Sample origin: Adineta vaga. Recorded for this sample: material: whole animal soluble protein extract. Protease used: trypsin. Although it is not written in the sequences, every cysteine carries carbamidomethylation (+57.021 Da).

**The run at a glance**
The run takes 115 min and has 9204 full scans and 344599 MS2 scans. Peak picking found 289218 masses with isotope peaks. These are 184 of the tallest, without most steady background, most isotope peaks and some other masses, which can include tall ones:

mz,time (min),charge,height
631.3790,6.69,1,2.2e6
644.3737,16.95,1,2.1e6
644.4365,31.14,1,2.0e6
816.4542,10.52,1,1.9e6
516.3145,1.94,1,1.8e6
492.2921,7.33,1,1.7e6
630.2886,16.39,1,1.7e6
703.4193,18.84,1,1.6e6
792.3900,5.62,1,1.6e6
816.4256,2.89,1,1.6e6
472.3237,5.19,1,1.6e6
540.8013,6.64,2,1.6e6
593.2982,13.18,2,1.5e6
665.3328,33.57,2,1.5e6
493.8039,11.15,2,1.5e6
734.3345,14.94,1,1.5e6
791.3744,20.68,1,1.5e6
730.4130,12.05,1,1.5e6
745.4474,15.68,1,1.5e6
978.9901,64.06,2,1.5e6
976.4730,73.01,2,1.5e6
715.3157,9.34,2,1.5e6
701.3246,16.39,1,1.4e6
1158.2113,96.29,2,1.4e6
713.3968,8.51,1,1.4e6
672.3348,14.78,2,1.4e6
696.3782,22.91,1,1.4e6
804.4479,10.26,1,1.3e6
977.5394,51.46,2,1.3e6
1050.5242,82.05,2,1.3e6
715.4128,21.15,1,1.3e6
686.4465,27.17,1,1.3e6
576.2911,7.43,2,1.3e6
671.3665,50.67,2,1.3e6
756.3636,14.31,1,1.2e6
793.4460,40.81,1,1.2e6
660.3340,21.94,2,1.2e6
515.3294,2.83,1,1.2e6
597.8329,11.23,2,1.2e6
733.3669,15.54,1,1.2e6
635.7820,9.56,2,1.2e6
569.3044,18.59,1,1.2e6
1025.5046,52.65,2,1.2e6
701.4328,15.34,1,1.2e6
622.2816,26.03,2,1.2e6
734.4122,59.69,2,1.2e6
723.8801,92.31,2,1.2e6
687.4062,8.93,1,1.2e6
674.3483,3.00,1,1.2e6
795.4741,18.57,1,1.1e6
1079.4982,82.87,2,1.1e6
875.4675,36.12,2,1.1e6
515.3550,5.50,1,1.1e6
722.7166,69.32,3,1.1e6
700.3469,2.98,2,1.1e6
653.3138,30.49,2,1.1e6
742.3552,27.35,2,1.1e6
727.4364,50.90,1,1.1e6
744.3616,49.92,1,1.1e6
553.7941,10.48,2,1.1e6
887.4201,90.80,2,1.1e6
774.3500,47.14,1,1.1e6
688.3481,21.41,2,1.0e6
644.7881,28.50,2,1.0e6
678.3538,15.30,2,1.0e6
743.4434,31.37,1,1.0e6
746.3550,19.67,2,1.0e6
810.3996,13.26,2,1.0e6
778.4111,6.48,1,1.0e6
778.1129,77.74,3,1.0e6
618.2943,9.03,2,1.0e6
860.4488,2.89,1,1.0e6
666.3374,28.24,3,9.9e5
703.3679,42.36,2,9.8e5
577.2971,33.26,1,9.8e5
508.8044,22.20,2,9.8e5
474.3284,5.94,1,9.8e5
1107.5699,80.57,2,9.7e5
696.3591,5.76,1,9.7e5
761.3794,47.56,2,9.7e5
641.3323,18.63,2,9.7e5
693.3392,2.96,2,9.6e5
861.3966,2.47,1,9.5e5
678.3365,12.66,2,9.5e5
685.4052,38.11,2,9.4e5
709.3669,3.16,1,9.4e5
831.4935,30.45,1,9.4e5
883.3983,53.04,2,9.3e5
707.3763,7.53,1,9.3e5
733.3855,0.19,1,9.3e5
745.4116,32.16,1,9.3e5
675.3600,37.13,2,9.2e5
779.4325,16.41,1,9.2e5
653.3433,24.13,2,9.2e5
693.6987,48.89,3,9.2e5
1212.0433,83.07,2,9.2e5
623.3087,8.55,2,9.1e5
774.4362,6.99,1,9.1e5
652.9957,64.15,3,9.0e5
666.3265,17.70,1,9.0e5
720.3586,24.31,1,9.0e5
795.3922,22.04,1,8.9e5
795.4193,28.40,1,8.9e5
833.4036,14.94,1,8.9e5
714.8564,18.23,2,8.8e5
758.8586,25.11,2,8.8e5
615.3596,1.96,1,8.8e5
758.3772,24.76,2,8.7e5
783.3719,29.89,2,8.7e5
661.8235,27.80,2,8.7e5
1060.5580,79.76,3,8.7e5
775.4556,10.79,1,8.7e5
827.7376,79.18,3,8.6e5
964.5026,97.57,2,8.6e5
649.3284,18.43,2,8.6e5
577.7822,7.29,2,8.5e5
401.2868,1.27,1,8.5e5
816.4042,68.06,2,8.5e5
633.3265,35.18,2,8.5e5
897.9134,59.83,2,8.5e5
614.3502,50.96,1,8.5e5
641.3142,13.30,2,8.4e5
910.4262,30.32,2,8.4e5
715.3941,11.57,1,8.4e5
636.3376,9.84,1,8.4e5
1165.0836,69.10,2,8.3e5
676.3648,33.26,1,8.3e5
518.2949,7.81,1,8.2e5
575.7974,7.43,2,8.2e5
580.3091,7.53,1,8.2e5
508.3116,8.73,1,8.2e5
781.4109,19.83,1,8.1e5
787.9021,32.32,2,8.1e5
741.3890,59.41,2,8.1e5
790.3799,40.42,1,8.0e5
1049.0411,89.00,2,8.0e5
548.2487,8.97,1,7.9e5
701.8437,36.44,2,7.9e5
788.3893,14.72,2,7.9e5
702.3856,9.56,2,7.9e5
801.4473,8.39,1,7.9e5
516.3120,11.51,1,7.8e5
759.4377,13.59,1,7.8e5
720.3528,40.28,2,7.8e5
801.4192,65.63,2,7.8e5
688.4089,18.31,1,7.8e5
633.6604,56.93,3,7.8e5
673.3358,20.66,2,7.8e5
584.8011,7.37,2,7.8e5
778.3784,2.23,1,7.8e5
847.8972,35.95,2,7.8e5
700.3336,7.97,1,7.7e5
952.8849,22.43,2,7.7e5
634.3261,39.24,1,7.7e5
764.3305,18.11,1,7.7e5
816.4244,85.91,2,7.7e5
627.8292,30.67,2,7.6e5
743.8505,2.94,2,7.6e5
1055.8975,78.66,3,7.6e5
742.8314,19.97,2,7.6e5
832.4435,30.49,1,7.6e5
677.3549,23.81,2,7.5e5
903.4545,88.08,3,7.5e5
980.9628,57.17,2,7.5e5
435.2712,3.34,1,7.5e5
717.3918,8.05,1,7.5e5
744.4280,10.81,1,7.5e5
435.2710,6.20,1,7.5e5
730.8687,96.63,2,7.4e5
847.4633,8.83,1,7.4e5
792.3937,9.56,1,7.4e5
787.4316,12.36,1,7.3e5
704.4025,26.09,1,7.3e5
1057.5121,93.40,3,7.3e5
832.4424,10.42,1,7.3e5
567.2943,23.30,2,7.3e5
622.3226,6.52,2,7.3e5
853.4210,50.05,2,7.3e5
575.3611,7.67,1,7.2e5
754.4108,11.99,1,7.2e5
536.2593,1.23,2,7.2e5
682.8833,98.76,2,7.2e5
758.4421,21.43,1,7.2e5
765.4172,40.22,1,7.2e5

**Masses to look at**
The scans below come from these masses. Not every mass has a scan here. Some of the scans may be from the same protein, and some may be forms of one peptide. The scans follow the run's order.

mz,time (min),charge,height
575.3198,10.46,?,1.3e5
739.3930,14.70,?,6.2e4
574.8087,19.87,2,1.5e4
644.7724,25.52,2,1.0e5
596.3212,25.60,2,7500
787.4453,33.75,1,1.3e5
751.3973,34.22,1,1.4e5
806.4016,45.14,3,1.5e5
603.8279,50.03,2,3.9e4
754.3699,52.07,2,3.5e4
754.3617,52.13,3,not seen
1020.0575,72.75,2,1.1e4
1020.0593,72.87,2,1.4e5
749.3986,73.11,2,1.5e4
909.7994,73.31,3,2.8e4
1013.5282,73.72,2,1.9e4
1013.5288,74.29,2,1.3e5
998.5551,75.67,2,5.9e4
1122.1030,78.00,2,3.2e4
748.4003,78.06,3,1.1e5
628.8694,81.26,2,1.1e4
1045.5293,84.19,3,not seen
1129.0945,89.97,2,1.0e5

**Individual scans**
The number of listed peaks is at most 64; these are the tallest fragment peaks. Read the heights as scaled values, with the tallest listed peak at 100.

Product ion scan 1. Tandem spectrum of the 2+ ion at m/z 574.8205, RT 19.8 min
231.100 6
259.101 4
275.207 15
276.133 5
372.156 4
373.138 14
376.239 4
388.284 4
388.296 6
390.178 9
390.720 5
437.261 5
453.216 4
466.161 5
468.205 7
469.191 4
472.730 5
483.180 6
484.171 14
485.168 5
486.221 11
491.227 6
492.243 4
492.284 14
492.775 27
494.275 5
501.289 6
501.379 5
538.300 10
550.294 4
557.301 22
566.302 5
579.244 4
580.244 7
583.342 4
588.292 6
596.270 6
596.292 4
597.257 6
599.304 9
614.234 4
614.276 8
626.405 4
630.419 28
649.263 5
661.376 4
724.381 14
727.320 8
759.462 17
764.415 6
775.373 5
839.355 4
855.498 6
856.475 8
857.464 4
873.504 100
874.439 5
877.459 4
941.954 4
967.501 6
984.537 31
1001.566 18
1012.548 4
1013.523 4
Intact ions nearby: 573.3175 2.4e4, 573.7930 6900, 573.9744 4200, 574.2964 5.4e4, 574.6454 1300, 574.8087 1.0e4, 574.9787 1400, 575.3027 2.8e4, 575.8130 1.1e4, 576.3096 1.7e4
Peak labels: y2 (275.207), y3 (388.296), y4 (501.379), y5 (630.419), y6 (759.462), y7 (873.504), y7^2 (437.261), y8 (1001.566), y8^2 (501.289), b2 (276.133), b3 (390.178), b7 (874.439), y7-18 (855.498), y7-17 (856.475), y8-17 (984.537), y8-18^2 (492.284), y8-17^2 (492.775), prec-17^2 (566.302), internal NEE (373.138), internal NEEL (486.221)
Match: FQNEELLKK
Est. probability: 0.99
Lower-ranked matches: none
Source protein: Uncharacterized protein (EDS130_LOCUS19396, A0A814NAR1, Adineta ricciae)

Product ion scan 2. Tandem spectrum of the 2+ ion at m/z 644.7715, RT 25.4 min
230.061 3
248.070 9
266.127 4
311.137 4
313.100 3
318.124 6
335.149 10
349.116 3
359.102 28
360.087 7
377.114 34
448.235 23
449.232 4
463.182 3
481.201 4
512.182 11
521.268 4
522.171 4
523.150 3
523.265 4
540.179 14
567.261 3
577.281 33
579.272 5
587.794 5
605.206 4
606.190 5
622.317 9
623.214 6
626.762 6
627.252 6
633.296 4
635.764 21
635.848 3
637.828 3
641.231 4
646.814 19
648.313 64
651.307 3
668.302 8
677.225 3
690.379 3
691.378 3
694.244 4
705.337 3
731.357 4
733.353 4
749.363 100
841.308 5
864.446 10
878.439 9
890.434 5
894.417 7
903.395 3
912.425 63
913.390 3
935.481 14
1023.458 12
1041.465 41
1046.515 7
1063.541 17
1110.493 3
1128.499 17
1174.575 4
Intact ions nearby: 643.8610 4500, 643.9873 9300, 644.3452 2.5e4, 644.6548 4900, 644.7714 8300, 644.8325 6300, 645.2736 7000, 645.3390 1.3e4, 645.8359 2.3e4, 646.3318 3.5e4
Peak labels: y2 (335.149), y3 (448.235), y4 (577.281), y5 (648.313), y6 (749.363), y7 (912.425), y8 (1041.465), y9 (1128.499), b2 (248.070), b3 (377.114), b4 (540.179), b5 (641.231), b7 (841.308), y2-17 (318.124), y6-18 (731.357), y7-18 (894.417), y8-18 (1023.458), y9-18 (1110.493), b2-18 (230.061), b3-18 (359.102), b4-18 (522.171), b5-18 (623.214), b6-18 (694.244), a3 (349.116), a4 (512.182), prec-18^2 (635.764)
Match: CSEYTAEICR
Est. probability: 0.99
Lower-ranked matches: none
Source protein: a variant or close relative of Isocitrate dehydrogenase [NAD] subunit, mitochondrial (XAT740_LOCUS735, A0A813PPH8, Adineta ricciae)

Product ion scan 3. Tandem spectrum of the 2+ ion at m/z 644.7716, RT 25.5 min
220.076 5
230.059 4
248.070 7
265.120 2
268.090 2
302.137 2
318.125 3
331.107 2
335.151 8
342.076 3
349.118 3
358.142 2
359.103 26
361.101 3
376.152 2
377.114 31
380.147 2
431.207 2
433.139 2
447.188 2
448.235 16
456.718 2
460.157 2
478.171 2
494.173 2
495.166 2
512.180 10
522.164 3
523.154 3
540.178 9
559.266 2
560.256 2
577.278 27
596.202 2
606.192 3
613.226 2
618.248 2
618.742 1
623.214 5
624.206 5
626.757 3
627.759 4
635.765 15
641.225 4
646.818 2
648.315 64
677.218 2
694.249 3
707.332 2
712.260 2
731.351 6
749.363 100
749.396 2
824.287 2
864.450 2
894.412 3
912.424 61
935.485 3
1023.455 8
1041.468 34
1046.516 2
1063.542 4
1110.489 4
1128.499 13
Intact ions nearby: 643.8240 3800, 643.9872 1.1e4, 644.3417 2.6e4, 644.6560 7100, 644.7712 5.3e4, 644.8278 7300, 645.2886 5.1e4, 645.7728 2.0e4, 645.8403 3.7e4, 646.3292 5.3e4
Same precursor as scan 2 and at about the same time. The peaks in common include scan 2's y2, y3, y4, y5, y6, y7, y8 and y9.
Peak labels: y2 (335.151), y3 (448.235), y4 (577.278), y5 (648.315), y6 (749.363), y7 (912.424), y7^2 (456.718), y8 (1041.468), y9 (1128.499), b2 (248.070), b3 (377.114), b4 (540.178), b5 (641.225), b6 (712.260), y2-17 (318.125), y3-17 (431.207), y4-18 (559.266), y4-17 (560.256), y6-18 (731.351), y7-18 (894.412), y8-18 (1023.455), y9-18 (1110.489), b2-18 (230.059), b3-18 (359.103), b4-18 (522.164), b5-18 (623.214), b6-18 (694.249), a2 (220.076), a3 (349.118), a4 (512.180), a5 (613.226), prec-18^2 (635.765), internal YT (265.120), internal TAE (302.137), internal SEY (380.147)
Match: CSEYTAEICR
Est. probability: 0.99
Lower-ranked matches: none
Source protein: a variant or close relative of Isocitrate dehydrogenase [NAD] subunit, mitochondrial (XAT740_LOCUS735, A0A813PPH8, Adineta ricciae)

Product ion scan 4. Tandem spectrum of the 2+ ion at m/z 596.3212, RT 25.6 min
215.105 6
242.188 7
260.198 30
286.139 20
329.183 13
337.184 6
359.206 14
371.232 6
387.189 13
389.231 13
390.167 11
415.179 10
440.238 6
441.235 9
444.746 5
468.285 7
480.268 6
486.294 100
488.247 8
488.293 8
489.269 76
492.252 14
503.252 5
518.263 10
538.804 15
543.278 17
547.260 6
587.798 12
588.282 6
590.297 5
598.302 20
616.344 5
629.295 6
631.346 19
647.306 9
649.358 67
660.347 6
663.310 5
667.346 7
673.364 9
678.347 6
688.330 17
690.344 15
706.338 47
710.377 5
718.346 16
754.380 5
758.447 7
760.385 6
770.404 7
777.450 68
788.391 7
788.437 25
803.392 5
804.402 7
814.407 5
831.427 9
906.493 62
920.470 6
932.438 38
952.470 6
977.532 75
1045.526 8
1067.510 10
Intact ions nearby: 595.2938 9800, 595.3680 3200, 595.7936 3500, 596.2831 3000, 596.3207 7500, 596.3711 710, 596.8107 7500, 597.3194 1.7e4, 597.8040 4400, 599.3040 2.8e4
Peak labels: y2 (260.198), y4 (486.294), y5 (649.358), y6 (777.450), y6^2 (389.231), y7 (906.493), y8 (977.532), y8^2 (489.269), y9^2 (538.804), b2 (215.105), b3 (286.139), b4 (415.179), b5 (543.278), b6 (706.338), b7 (803.392), b8 (932.438), b9 (1045.526), y2-18 (242.188), y3-18 (371.232), y4-18 (468.285), y5-18 (631.346), y7-18^2 (444.746), y8-18^2 (480.268), b6-18 (688.330), a4 (387.189), a6 (678.347), prec-17^2 (587.798), internal AEK (329.183), internal YPE (390.167), internal YPEI (503.252), internal EKYP (518.263)
Match: DVAEKYPEIK
Est. probability: 0.99
Lower-ranked matches: none
Source protein: a variant or close relative of Isocitrate dehydrogenase [NAD] subunit, mitochondrial (XAT740_LOCUS735, A0A813PPH8, Adineta ricciae)

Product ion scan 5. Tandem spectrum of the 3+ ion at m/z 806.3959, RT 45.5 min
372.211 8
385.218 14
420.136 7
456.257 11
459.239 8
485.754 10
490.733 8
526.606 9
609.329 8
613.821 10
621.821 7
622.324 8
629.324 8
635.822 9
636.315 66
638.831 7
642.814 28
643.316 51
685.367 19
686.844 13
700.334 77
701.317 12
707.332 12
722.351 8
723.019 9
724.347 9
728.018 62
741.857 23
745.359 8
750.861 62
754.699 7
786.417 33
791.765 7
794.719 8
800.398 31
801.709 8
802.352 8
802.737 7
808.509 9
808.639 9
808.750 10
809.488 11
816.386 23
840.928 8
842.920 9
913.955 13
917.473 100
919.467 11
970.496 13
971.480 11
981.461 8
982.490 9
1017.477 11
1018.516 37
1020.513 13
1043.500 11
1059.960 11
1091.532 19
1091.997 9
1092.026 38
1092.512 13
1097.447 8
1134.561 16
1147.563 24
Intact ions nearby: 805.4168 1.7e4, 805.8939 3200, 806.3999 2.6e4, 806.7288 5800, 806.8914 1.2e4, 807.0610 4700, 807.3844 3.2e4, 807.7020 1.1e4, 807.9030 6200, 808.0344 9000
Peak labels: y5 (707.332), y7 (917.473), y7^2 (459.239), y8 (1018.516), y9 (1147.563), y11^2 (724.347), y13^2 (816.386), y16^2 (981.461), b3 (385.218), b4 (456.257), b6 (685.367), b7 (786.417), b9 (970.496), b9^2 (485.754), b11^2 (635.822), b12^2 (700.334), b13^2 (750.861), b13-18^2 (741.857), prec-18^3 (800.398), internal CCV (420.136)
Match: RLDATQTPSFH(+15.99)ETPLLCCVR
Est. probability: 0.25
Lower-ranked matches: none
Source protein: Uncharacterized protein (EDS130_LOCUS19396, A0A814NAR1, Adineta ricciae), if the peptide is right

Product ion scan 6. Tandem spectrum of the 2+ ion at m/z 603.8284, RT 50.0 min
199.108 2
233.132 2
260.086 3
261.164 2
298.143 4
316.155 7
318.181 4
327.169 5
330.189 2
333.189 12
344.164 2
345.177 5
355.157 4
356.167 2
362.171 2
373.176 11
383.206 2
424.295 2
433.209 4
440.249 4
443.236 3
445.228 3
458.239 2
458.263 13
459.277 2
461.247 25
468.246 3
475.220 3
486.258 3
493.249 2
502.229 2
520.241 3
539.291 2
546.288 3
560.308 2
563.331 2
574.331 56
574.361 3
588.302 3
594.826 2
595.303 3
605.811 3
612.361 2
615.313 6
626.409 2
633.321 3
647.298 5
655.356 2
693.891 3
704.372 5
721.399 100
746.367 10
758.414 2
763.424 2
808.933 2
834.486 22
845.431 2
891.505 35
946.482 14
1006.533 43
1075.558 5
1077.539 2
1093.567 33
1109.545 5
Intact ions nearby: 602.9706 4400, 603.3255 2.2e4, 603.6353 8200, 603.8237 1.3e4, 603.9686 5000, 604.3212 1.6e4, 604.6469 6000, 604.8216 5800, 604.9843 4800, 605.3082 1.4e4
Peak labels: y3 (333.189), y4 (461.247), y5 (574.331), y6 (721.399), y7 (834.486), y8 (891.505), y9 (1006.533), y10 (1093.567), b3 (316.155), b4 (373.176), b5 (486.258), b6 (633.321), y4-18 (443.236), y6-17 (704.372), y10-18 (1075.558), b3-18 (298.143), b5-18 (468.246), b6-18 (615.313), a4 (345.177), a5 (458.263), prec-18^2 (594.826), internal SDG (260.086), internal GLF (318.181), internal DGLF (433.209)
Match: LSDGLFLQSAR
Est. probability: 0.99
Lower-ranked matches: none
Source protein: a variant or close relative of Isocitrate dehydrogenase [NAD] subunit, mitochondrial (XAT740_LOCUS735, A0A813PPH8, Adineta ricciae)

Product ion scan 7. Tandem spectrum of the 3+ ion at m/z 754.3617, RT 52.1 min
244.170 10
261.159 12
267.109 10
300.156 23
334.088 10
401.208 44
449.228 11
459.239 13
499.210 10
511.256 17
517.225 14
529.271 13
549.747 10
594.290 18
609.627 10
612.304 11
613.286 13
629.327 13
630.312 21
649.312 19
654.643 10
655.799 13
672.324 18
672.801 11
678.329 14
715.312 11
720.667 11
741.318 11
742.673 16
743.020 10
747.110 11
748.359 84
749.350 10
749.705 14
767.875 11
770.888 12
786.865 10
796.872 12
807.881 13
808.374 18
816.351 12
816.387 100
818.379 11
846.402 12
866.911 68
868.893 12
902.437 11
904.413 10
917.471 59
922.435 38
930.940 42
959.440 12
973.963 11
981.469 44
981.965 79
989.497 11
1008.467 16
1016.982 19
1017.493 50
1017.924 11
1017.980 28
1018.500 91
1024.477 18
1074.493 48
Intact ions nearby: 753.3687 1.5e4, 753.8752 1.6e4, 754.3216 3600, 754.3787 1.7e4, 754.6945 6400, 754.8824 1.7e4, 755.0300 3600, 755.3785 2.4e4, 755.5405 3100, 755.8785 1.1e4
Peak labels: y7 (917.471), y7^2 (459.239), y8 (1018.500), y12^2 (767.875), y13^2 (816.387), y14^2 (866.911), y15^2 (930.940), y16^2 (981.469), y16^3 (654.643), y17^2 (1016.982), y17^3 (678.329), y18^2 (1074.493), b3 (300.156), b4 (401.208), b5 (529.271), b6 (630.312), b12^2 (672.801), y13-17^2 (807.881), y15-17^2 (922.435), y17-17^2 (1008.467), b5-18 (511.256), b6-18 (612.304), b6-17 (613.286), prec-18^3 (748.359), y16^2+i (981.965)
Match: LDATQTPSFH(+15.99)ETPLLCCVR
Est. probability: 0.25
Lower-ranked matches: LDATQTP(+15.99)SFHETPLLCCVR, 0.15
Source protein: Uncharacterized protein (EDS130_LOCUS19396, A0A814NAR1, Adineta ricciae), if the peptide is right

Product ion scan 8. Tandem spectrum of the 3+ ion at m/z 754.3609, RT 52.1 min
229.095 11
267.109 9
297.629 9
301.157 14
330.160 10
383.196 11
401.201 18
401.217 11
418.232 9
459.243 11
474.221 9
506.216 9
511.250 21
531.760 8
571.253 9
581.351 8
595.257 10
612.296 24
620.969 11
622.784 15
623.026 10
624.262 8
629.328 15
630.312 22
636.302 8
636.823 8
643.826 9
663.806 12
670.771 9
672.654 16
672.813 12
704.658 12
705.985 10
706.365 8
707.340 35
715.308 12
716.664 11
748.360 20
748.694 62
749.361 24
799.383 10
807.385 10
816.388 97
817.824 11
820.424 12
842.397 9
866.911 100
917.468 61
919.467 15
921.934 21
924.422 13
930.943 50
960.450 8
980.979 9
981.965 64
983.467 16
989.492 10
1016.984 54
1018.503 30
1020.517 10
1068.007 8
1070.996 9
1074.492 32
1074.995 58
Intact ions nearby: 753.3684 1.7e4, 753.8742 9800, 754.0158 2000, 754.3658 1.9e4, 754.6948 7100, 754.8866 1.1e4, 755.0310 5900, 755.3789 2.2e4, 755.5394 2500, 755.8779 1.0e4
Peak labels: y4^2 (297.629), y5 (707.340), y6 (820.424), y7 (917.468), y7^2 (459.243), y8 (1018.503), y13^2 (816.388), y14^2 (866.911), y15^2 (930.943), y17^2 (1016.984), y18^2 (1074.492), y18^3 (716.664), b4 (401.201), b6 (630.312), b12^2 (672.813), y13-18^2 (807.385), y15-18^2 (921.934), b4-18 (383.196), b5-18 (511.250), b6-18 (612.296), b12-18^2 (663.806), prec-18^3 (748.360), prec-17^3 (748.694), internal PSFH(+15.99)ET (715.308), y18^2+i (1074.995)
Match: LDATQTPSFH(+15.99)ETPLLCCVR
Est. probability: 0.35
Lower-ranked matches: LDATQTP(+15.99)SFHETPLLCCVR, 0.35
Source protein: Uncharacterized protein (EDS130_LOCUS19396, A0A814NAR1, Adineta ricciae), if the peptide is right

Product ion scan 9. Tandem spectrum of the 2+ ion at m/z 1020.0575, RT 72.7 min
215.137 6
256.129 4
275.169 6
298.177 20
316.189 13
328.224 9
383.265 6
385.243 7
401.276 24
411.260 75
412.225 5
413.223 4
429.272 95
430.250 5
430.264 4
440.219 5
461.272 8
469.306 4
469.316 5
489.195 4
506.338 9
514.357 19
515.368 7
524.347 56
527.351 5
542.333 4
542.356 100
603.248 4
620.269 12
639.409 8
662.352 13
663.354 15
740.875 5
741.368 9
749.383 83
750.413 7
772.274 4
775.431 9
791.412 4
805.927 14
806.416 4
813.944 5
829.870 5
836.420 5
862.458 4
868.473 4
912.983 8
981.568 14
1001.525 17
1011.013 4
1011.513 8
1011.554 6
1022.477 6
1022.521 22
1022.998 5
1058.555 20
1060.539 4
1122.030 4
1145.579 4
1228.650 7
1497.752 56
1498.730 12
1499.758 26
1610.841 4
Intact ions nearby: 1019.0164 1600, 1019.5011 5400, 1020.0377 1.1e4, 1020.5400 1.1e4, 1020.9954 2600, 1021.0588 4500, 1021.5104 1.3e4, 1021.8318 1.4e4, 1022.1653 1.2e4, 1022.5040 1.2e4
Peak labels: no ion series assigned
Match: unidentified

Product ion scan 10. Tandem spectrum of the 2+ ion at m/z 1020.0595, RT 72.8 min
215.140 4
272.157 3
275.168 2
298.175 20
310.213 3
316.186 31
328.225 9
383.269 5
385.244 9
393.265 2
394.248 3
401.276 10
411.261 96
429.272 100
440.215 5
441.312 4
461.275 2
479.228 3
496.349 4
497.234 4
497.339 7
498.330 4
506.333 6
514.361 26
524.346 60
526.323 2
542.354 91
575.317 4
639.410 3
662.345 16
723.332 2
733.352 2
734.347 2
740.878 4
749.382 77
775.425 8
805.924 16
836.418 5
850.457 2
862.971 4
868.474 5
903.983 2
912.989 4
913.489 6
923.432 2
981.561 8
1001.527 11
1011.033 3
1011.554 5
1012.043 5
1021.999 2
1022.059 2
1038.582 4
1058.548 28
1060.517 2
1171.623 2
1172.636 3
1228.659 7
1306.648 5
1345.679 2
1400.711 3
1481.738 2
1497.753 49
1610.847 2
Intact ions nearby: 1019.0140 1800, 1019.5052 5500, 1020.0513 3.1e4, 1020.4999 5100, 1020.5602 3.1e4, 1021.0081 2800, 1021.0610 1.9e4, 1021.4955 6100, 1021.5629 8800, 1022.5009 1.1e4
Peak labels: no ion series assigned
Match: none found

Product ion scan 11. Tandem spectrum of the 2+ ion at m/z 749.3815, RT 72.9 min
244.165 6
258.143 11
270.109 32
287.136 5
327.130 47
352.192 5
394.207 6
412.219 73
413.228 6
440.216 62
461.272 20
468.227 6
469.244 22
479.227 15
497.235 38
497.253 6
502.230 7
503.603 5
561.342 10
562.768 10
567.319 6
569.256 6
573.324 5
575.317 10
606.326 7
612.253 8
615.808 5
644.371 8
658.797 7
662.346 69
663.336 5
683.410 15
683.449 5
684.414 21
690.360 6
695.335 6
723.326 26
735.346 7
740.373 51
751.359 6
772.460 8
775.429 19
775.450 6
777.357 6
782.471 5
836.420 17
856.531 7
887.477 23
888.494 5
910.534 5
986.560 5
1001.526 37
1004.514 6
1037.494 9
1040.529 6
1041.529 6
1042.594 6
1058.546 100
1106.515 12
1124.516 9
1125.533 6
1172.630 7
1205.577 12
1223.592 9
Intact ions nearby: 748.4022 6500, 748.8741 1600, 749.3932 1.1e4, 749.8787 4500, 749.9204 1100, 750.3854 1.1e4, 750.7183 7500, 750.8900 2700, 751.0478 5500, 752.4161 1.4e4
Peak labels: y4 (461.272), y5 (575.317), y6 (662.346), y7 (775.429), y9 (1001.526), y10 (1058.546), b3 (270.109), b4 (327.130), b5 (440.216), b6 (497.235), b8 (723.326), b9 (836.420), b11 (1037.494), b12 (1124.516), b13 (1223.592), y2-17 (258.143), y10-18 (1040.529), y10-17 (1041.529), y13-18^2 (663.336), b6-18 (479.227), b12-18 (1106.515), b13-18 (1205.577), a5 (412.219), a6 (469.244), a8 (695.335), prec-18^2 (740.373)
Match: PGDGIGPEISNSVQK
Est. probability: 0.99
Lower-ranked matches: none
Source protein: Isocitrate dehydrogenase [NAD] subunit, mitochondrial (XAT740_LOCUS735, A0A813PPH8, Adineta ricciae)

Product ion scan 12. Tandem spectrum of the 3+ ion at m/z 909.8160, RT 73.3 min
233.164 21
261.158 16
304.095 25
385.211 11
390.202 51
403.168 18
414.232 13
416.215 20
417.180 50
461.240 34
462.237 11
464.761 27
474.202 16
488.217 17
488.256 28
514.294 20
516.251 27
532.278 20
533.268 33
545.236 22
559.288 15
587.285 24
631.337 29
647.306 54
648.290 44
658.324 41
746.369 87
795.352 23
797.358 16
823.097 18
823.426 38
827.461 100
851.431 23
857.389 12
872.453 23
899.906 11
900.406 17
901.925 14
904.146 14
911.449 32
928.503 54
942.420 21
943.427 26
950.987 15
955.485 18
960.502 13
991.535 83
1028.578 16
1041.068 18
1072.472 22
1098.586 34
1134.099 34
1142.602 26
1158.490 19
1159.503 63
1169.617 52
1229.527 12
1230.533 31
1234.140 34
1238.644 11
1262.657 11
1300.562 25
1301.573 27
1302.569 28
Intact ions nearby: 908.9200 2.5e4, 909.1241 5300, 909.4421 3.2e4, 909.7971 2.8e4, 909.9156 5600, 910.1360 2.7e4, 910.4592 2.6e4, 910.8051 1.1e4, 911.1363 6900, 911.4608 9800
Peak labels: y4 (416.215), y6 (631.337), y8 (827.461), y8^2 (414.232), y9 (928.503), y9^2 (464.761), y10^2 (514.294), y11 (1142.602), y18^2 (991.535), y19^2 (1041.068), y20^2 (1098.586), y21^2 (1134.099), y22^2 (1169.617), y23^2 (1234.140), y23^3 (823.097), b2 (261.158), b3 (390.202), b4 (461.240), b5 (532.278), b6 (647.306), b7 (746.369), b17^2 (950.987), b23^2 (1262.657), a2 (233.164), prec-17^3 (904.146), y23^3+i (823.426)
Match: IFEAADVPLKWESVDVTPVKSPDGK
Est. probability: 0.99
Lower-ranked matches: none
Source protein: Isocitrate dehydrogenase [NAD] subunit, mitochondrial (XAT740_LOCUS735, A0A813PPH8, Adineta ricciae)
Likely co-fragmented peptide: IGMDVAASEFFDEQEK (2+, m/z 908.41): b4 (417.180), b5 (516.251), b6 (587.285), b7 (658.324), y6 (795.352), y7 (942.420), y9 (1158.490), y10 (1229.527), y11 (1300.562)

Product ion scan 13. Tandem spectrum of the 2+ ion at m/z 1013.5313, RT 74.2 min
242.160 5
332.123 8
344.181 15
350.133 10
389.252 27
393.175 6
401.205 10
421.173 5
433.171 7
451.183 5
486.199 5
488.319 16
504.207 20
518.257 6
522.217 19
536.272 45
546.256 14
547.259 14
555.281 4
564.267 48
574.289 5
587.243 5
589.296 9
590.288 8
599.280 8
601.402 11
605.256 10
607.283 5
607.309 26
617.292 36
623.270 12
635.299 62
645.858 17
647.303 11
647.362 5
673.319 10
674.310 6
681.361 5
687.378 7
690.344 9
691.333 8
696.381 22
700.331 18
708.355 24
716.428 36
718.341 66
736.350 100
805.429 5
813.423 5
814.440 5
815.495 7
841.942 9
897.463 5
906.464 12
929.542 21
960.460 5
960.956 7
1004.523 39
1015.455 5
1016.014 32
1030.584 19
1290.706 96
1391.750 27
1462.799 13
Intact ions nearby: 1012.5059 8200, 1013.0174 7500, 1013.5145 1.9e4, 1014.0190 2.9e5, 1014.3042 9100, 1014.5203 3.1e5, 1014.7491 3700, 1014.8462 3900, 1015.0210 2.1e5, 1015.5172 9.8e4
Peak labels: y3 (389.252), y4 (488.319), y5 (601.402), y6 (716.428), y7 (815.495), y8 (929.542), y9 (1030.584), y11 (1290.706), y11^2 (645.858), y12 (1391.750), y12^2 (696.381), y13 (1462.799), y14^2 (813.423), y15^2 (841.942), y16^2 (906.464), b3 (344.181), b4 (401.205), b5 (564.267), b6 (635.299), b7 (736.350), y12-18^2 (687.378), y16-18^2 (897.463), b5-18 (546.256), b6-18 (617.292), b7-18 (718.341), a5 (536.272), a6 (607.309), a7 (708.355), prec-18^2 (1004.523), internal EGY-18 (332.123), internal EGY (350.133), internal GYAT (393.175), internal EGYA (421.173)
Match: TLEGYATPYTNVDLVTIR
Est. probability: 0.99
Lower-ranked matches: none
Source protein: a variant or close relative of Isocitrate dehydrogenase [NAD] subunit, mitochondrial (XAT740_LOCUS735, A0A813PPH8, Adineta ricciae)

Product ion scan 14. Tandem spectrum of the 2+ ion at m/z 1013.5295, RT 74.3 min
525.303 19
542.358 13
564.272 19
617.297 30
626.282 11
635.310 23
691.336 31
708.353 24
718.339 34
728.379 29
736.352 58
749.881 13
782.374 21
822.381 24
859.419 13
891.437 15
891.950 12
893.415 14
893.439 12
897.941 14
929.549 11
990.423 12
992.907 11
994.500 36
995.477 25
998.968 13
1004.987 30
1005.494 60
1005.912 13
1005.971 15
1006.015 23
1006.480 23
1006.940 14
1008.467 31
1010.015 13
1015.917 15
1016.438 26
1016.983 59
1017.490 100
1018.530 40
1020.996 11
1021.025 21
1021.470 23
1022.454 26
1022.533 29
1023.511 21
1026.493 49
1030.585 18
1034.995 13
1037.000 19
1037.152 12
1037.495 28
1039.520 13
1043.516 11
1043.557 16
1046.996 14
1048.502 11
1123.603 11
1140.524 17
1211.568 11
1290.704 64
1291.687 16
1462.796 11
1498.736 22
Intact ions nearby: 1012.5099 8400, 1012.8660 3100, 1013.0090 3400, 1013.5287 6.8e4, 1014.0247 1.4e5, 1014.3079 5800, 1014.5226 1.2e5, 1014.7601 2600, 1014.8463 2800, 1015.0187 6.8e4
The same precursor as scan 13 and at about the same time. Shared peaks include that scan's b5, b6, b7, y8, y9, y11 and y13.
Peak labels: y8 (929.549), y9 (1030.585), y11 (1290.704), y13 (1462.796), b5 (564.272), b6 (635.310), b7 (736.352), b11 (1211.568), y16-17^2 (897.941), b6-18 (617.297), b7-18 (718.339)
Match: TLEGYATPYTNVDLVTIR
Est. probability: 0.90
Lower-ranked matches: none
Source protein: a variant or close relative of Isocitrate dehydrogenase [NAD] subunit, mitochondrial (XAT740_LOCUS735, A0A813PPH8, Adineta ricciae)

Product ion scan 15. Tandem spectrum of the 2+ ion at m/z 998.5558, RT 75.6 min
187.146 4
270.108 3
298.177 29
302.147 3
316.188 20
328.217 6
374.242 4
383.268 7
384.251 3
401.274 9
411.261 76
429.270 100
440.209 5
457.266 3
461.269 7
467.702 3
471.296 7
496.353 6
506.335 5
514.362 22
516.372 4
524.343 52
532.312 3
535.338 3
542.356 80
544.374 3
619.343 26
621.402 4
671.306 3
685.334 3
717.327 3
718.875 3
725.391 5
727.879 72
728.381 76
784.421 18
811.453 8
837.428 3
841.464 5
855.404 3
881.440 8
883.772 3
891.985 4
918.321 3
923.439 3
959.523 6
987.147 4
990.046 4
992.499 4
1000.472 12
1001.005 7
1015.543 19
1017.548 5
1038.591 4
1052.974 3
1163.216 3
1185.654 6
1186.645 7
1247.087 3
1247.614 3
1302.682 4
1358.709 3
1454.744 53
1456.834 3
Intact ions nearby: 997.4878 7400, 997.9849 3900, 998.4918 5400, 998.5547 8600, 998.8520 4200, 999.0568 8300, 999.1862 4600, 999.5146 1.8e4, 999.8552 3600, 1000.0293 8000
Peak labels: y3 (374.242), y4 (461.269), y5 (532.312), y6 (619.343), y10 (1015.543), y12 (1185.654), y15 (1454.744), y15^2 (727.879), y16^2 (784.421), b3 (316.188), b4 (429.270), b5 (542.356), b8 (811.453), b11 (1038.591), y15-18^2 (718.875), b3-18 (298.177), b4-18 (411.261), b5-18 (524.343), b6-18 (621.402), a2 (187.146), a4 (401.274), a5 (514.362), prec-17^2 (990.046), internal PGD (270.108), y15^2+i (728.381)
Match: TITLIPGDGIGPEISASVQK
Est. probability: 0.99
Lower-ranked matches: none
Source protein: a variant or close relative of Isocitrate dehydrogenase [NAD] subunit, mitochondrial (XAT740_LOCUS735, A0A813PPH8, Adineta ricciae)

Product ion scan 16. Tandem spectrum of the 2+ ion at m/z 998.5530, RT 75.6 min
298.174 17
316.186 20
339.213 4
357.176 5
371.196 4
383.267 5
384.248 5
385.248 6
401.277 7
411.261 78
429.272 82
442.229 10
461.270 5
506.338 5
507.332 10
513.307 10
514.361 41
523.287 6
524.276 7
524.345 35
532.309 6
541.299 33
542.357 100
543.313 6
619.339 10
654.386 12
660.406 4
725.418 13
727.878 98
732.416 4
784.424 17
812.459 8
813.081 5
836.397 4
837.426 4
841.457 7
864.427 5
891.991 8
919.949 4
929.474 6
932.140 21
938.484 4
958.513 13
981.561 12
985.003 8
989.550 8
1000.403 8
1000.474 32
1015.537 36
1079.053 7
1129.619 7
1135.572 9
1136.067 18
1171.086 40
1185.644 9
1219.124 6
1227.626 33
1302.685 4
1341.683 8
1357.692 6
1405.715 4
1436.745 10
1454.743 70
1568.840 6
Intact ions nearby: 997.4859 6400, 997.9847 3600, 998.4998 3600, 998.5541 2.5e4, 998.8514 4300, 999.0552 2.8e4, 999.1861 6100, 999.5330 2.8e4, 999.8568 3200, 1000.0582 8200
Same precursor as scan 15 and at about the same time. Shared peaks include scan 15's y4, y5, y6, y10, y12, y15, y15^2 and y16^2.
Peak labels: y4 (461.270), y5 (532.309), y6 (619.339), y7 (732.416), y9 (958.513), y10 (1015.537), y12 (1185.644), y14 (1357.692), y15 (1454.743), y15^2 (727.878), y16^2 (784.424), b3 (316.186), b4 (429.272), b5 (542.357), b10 (981.561), y15-18 (1436.745), b3-18 (298.174), b4-18 (411.261), b5-18 (524.345), a4 (401.277), a5 (514.361), prec-18^2 (989.550)
Match: TITLIPGDGIGPEISASVQK
Est. probability: 0.99
Lower-ranked matches: none
Source protein: a variant or close relative of Isocitrate dehydrogenase [NAD] subunit, mitochondrial (XAT740_LOCUS735, A0A813PPH8, Adineta ricciae)

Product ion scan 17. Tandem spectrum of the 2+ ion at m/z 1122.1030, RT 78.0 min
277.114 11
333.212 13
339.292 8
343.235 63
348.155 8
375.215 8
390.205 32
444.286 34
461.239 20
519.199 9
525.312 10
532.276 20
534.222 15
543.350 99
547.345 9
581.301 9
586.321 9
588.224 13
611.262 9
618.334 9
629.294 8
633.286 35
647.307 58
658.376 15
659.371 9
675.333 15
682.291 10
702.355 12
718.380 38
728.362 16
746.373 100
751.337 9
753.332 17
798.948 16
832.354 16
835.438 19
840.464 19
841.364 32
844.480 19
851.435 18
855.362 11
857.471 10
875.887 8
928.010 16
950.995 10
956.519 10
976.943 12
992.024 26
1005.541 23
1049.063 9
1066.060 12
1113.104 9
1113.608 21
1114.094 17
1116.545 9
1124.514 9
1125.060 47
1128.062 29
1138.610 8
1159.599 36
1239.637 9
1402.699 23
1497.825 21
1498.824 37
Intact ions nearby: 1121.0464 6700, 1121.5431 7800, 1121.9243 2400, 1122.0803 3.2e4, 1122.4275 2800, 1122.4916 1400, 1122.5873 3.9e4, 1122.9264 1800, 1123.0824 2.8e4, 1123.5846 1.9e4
Against scan 12, this peptide measures about 484.23 Da lighter. Shared peaks include that scan's b3, b4, b5, b6, b7 and b17^2. Moved by the same mass, divided by the ion's charge: that scan's y8 to 343.235 (y3 here), y11 to 658.376 (y6 here), y19^2 to 798.948 (y14^2 here), y23^2 to 992.024 (y18^2 here).
Peak labels: y3 (343.235), y4 (444.286), y5 (543.350), y6 (658.376), y8 (844.480), y10 (1159.599), y13 (1497.825), y14^2 (798.948), y18^2 (992.024), b3 (390.205), b4 (461.239), b5 (532.276), b6 (647.307), b7 (746.373), b9 (956.519), b17^2 (950.995), b19^2 (1049.063), b6-18 (629.294), b7-18 (728.362), a7 (718.380), prec-18^2 (1113.104), prec-17^2 (1113.608), internal FEA (348.155), y13+i (1498.824)
Match: IFEAADVPLKWESVDVTPVK
Est. probability: 0.99
Lower-ranked matches: none
Source protein: Isocitrate dehydrogenase [NAD] subunit, mitochondrial (XAT740_LOCUS735, A0A813PPH8, Adineta ricciae)

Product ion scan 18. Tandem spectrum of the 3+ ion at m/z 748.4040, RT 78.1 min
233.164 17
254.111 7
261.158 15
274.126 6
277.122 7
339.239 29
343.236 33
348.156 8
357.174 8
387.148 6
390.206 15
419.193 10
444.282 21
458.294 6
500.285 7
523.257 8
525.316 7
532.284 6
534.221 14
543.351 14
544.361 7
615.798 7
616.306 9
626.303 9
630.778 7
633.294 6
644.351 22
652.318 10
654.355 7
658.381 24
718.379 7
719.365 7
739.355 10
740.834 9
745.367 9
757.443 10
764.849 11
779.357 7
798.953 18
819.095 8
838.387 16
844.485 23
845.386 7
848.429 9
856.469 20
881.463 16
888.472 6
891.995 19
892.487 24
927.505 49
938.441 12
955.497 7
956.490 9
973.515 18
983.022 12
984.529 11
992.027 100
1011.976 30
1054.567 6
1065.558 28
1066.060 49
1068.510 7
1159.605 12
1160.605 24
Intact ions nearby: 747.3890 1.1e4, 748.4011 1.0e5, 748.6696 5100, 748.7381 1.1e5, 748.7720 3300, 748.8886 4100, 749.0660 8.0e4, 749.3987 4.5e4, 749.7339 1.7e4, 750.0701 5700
Same neutral mass as scan 17, in a different charge state and at about the same time. Recurring here: that scan's y3, y4, y5, y6, y8, y10, y14^2 and y18^2.
Peak labels: y3 (343.236), y4 (444.282), y5 (543.351), y6 (658.381), y7 (757.443), y8 (844.485), y9 (973.515), y10 (1159.605), y11^2 (644.351), y14^2 (798.953), y15^2 (856.469), y16^2 (891.995), y17^2 (927.505), y18^2 (992.027), y19^2 (1065.558), b2 (261.158), b3 (390.206), b5 (532.284), y9-18 (955.497), y9-17 (956.490), y18-18^2 (983.022), a2 (233.164), internal PLK (339.239), internal FEA (348.156), internal FEAA (419.193), internal PLKW (525.316), y19^2+i (1066.060)
Match: IFEAADVPLKWESVDVTPVK
Est. probability: 0.99
Lower-ranked matches: none
Source protein: Isocitrate dehydrogenase [NAD] subunit, mitochondrial (XAT740_LOCUS735, A0A813PPH8, Adineta ricciae)

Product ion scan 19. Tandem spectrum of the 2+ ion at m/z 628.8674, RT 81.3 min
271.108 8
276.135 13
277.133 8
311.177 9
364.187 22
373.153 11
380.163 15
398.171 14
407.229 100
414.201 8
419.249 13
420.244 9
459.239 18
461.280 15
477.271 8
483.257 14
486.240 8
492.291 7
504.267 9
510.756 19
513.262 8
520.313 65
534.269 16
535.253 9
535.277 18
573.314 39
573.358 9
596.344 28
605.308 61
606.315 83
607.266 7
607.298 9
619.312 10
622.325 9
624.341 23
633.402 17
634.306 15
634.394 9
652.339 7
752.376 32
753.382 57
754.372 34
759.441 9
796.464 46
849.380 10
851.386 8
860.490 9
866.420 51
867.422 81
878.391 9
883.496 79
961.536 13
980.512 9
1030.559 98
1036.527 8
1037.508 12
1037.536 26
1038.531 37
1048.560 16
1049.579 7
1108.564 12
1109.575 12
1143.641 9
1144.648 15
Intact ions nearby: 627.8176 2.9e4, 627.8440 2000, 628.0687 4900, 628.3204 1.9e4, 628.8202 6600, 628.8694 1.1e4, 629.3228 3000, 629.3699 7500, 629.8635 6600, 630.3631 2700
Peak labels: y3 (407.229), y4 (520.313), y5 (633.402), y6 (796.464), y7 (883.496), y8 (1030.559), y9 (1143.641), b4 (461.280), b5 (624.341), a5 (596.344), internal SYL (364.187), internal FSY-18 (380.163), internal FSY (398.171), internal SYLI (477.271)
Match: LLFSYLIPYK
Est. probability: 0.99
Lower-ranked matches: none
Source protein: Uncharacterized protein (EDS130_LOCUS19396, A0A814NAR1, Adineta ricciae)

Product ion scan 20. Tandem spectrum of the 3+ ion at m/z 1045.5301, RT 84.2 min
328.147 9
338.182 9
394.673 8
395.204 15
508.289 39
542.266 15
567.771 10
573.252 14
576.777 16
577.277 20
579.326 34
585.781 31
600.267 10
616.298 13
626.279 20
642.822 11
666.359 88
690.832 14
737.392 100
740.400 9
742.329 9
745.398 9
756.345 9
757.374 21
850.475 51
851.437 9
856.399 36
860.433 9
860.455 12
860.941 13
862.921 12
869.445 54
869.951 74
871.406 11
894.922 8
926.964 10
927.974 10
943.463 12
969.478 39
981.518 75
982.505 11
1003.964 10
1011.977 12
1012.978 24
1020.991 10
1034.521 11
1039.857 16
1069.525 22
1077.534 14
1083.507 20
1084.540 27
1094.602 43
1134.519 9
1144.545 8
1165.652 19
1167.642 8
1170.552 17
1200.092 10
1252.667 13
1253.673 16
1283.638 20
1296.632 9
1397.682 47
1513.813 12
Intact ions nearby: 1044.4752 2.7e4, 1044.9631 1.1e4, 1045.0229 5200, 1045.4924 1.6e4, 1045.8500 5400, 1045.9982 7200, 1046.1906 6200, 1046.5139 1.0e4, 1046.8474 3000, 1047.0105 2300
Peak labels: y2 (338.182), y3 (395.204), y4 (508.289), y6 (666.359), y7 (737.392), y8 (850.475), y9 (981.518), y10 (1094.602), y11 (1165.652), y12 (1252.667), y17^2 (869.445), y18^2 (926.964), b8 (982.505), y17-18^2 (860.433), y17-17^2 (860.941), internal PETGTS (573.252), y17^2+i (869.951), y12+i (1253.673)
Match: FIEHQIDVNALN(+0.98)PETGTSALMLAASLGYR selected as M+2
Est. probability: 0.75
Lower-ranked matches: FIEHQIDVN(+0.98)ALNPETGTSALMLAASLGYR selected as M+2, 0.10
Source protein: Uncharacterized protein (EDS130_LOCUS19396, A0A814NAR1, Adineta ricciae)

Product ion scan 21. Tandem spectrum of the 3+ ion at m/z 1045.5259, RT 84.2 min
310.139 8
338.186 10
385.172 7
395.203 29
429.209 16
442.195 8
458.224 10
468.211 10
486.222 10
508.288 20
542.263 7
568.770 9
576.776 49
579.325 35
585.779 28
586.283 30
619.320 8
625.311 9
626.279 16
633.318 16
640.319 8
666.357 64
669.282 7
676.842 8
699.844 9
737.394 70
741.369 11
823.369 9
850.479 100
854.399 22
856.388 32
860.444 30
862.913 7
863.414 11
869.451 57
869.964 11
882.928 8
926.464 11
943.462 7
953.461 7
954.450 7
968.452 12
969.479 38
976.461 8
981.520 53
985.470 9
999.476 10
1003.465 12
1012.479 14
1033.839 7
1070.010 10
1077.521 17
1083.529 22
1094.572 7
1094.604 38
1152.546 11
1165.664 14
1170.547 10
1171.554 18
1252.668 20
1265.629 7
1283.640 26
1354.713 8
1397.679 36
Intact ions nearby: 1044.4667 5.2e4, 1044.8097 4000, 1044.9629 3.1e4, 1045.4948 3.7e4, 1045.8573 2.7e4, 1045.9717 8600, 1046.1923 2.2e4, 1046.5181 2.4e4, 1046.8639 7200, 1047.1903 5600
Peak labels: y2 (338.186), y3 (395.203), y4 (508.288), y6 (666.357), y7 (737.394), y8 (850.479), y9 (981.520), y10 (1094.604), y12 (1252.668), y17^2 (869.451), y18^2 (926.464), y17-18^2 (860.444), internal PETG (385.172), internal NPET (442.195), internal PETGT (486.222)
Match: FIEHQIDVN(+0.98)ALNPETGTSALMLAASLGYR selected as M+2
Est. probability: 0.40
Lower-ranked matches: FIEHQIDVNALN(+0.98)PETGTSALMLAASLGYR selected as M+2, 0.25; FIEHQIDVNALNPETGTSALMLAASLGYR selected as M+3, 0.10; FIEHQ(+0.98)IDVNALNPETGTSALMLAASLGYR selected as M+2, 0.10
Source protein: Uncharacterized protein (EDS130_LOCUS19396, A0A814NAR1, Adineta ricciae)

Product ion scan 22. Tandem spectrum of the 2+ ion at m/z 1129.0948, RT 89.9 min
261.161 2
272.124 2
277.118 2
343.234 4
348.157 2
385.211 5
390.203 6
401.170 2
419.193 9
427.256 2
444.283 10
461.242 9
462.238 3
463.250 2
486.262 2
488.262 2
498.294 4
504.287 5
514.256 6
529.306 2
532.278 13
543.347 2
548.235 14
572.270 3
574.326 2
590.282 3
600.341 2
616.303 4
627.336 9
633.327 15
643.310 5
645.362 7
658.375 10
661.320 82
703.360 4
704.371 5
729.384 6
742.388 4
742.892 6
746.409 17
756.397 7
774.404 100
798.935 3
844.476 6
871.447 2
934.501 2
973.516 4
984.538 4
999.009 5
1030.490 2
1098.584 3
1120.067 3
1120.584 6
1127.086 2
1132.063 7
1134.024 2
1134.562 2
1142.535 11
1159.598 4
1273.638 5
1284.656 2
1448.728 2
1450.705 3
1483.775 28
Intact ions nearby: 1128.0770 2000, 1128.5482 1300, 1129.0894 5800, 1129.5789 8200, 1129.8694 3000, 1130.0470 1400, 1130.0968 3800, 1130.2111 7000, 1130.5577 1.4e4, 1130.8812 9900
Peak labels: no ion series assigned
Match: not identified

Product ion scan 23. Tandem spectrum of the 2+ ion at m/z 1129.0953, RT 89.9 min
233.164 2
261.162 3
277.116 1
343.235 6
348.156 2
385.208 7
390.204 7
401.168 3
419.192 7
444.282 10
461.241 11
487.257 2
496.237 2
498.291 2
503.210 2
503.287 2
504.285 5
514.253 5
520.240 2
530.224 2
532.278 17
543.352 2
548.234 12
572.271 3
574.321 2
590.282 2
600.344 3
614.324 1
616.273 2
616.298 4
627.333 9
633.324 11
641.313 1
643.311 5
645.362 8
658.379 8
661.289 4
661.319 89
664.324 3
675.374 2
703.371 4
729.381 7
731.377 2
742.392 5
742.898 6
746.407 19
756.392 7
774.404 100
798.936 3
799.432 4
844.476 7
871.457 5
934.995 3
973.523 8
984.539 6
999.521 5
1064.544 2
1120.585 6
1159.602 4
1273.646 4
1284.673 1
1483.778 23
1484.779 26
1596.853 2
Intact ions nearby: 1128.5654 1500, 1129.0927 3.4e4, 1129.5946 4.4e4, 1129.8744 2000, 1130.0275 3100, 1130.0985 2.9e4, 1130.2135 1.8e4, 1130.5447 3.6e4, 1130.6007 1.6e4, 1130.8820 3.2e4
Peak labels: no ion series assigned
Match: unassigned

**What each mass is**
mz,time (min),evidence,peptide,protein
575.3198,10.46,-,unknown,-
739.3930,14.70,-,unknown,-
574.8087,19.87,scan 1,FQNEELLKK,Uncharacterized protein (A0A814NAR1)
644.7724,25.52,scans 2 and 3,CSEYTAEICR,"a variant or close relative of Isocitrate dehydrogenase [NAD] subunit, mitochondrial (A0A813PPH8)"
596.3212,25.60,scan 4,DVAEKYPEIK,"a variant or close relative of Isocitrate dehydrogenase [NAD] subunit, mitochondrial (A0A813PPH8)"
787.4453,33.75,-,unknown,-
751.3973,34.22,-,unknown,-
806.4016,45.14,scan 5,RLDATQTPSFH(+15.99)ETPLLCCVR (only a guess),"Uncharacterized protein (A0A814NAR1), if the peptide is right"
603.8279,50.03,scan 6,LSDGLFLQSAR,"a variant or close relative of Isocitrate dehydrogenase [NAD] subunit, mitochondrial (A0A813PPH8)"
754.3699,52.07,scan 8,LDATQTPSFH(+15.99)ETPLLCCVR (only a guess),"Uncharacterized protein (A0A814NAR1), if the peptide is right"
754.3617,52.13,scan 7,LDATQTPSFH(+15.99)ETPLLCCVR (only a guess),"Uncharacterized protein (A0A814NAR1), if the peptide is right"
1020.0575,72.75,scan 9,unknown,-
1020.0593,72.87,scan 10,unknown,-
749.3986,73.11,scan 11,PGDGIGPEISNSVQK,"Isocitrate dehydrogenase [NAD] subunit, mitochondrial (A0A813PPH8)"
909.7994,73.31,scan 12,IFEAADVPLKWESVDVTPVKSPDGK,"Isocitrate dehydrogenase [NAD] subunit, mitochondrial (A0A813PPH8)"
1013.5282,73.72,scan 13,TLEGYATPYTNVDLVTIR,"a variant or close relative of Isocitrate dehydrogenase [NAD] subunit, mitochondrial (A0A813PPH8)"
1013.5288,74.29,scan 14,TLEGYATPYTNVDLVTIR,"a variant or close relative of Isocitrate dehydrogenase [NAD] subunit, mitochondrial (A0A813PPH8)"
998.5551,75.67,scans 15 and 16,TITLIPGDGIGPEISASVQK,"a variant or close relative of Isocitrate dehydrogenase [NAD] subunit, mitochondrial (A0A813PPH8)"
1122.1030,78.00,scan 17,IFEAADVPLKWESVDVTPVK,"Isocitrate dehydrogenase [NAD] subunit, mitochondrial (A0A813PPH8)"
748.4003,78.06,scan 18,IFEAADVPLKWESVDVTPVK,"Isocitrate dehydrogenase [NAD] subunit, mitochondrial (A0A813PPH8)"
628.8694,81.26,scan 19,LLFSYLIPYK,Uncharacterized protein (A0A814NAR1)
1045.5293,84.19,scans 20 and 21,FIEHQIDVNALN(+0.98)PETGTSALMLAASLGYR selected as M+2 (uncertain),Uncharacterized protein (A0A814NAR1)
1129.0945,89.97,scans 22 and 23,unknown,-

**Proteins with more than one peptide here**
- Scans 1, 19, 20 and 21: 3 peptides of Uncharacterized protein (EDS130_LOCUS19396, A0A814NAR1, Adineta ricciae). These scans cover residues 12-21 and 155-192 of its 302 residues. Scans 5, 7 and 8 may belong here too.
- Scans 2, 3, 4, 6, 11, 12, 13, 14, 15, 16, 17 and 18: 8 peptides of Isocitrate dehydrogenase [NAD] subunit, mitochondrial (XAT740_LOCUS735, A0A813PPH8, Adineta ricciae) or of its close relatives.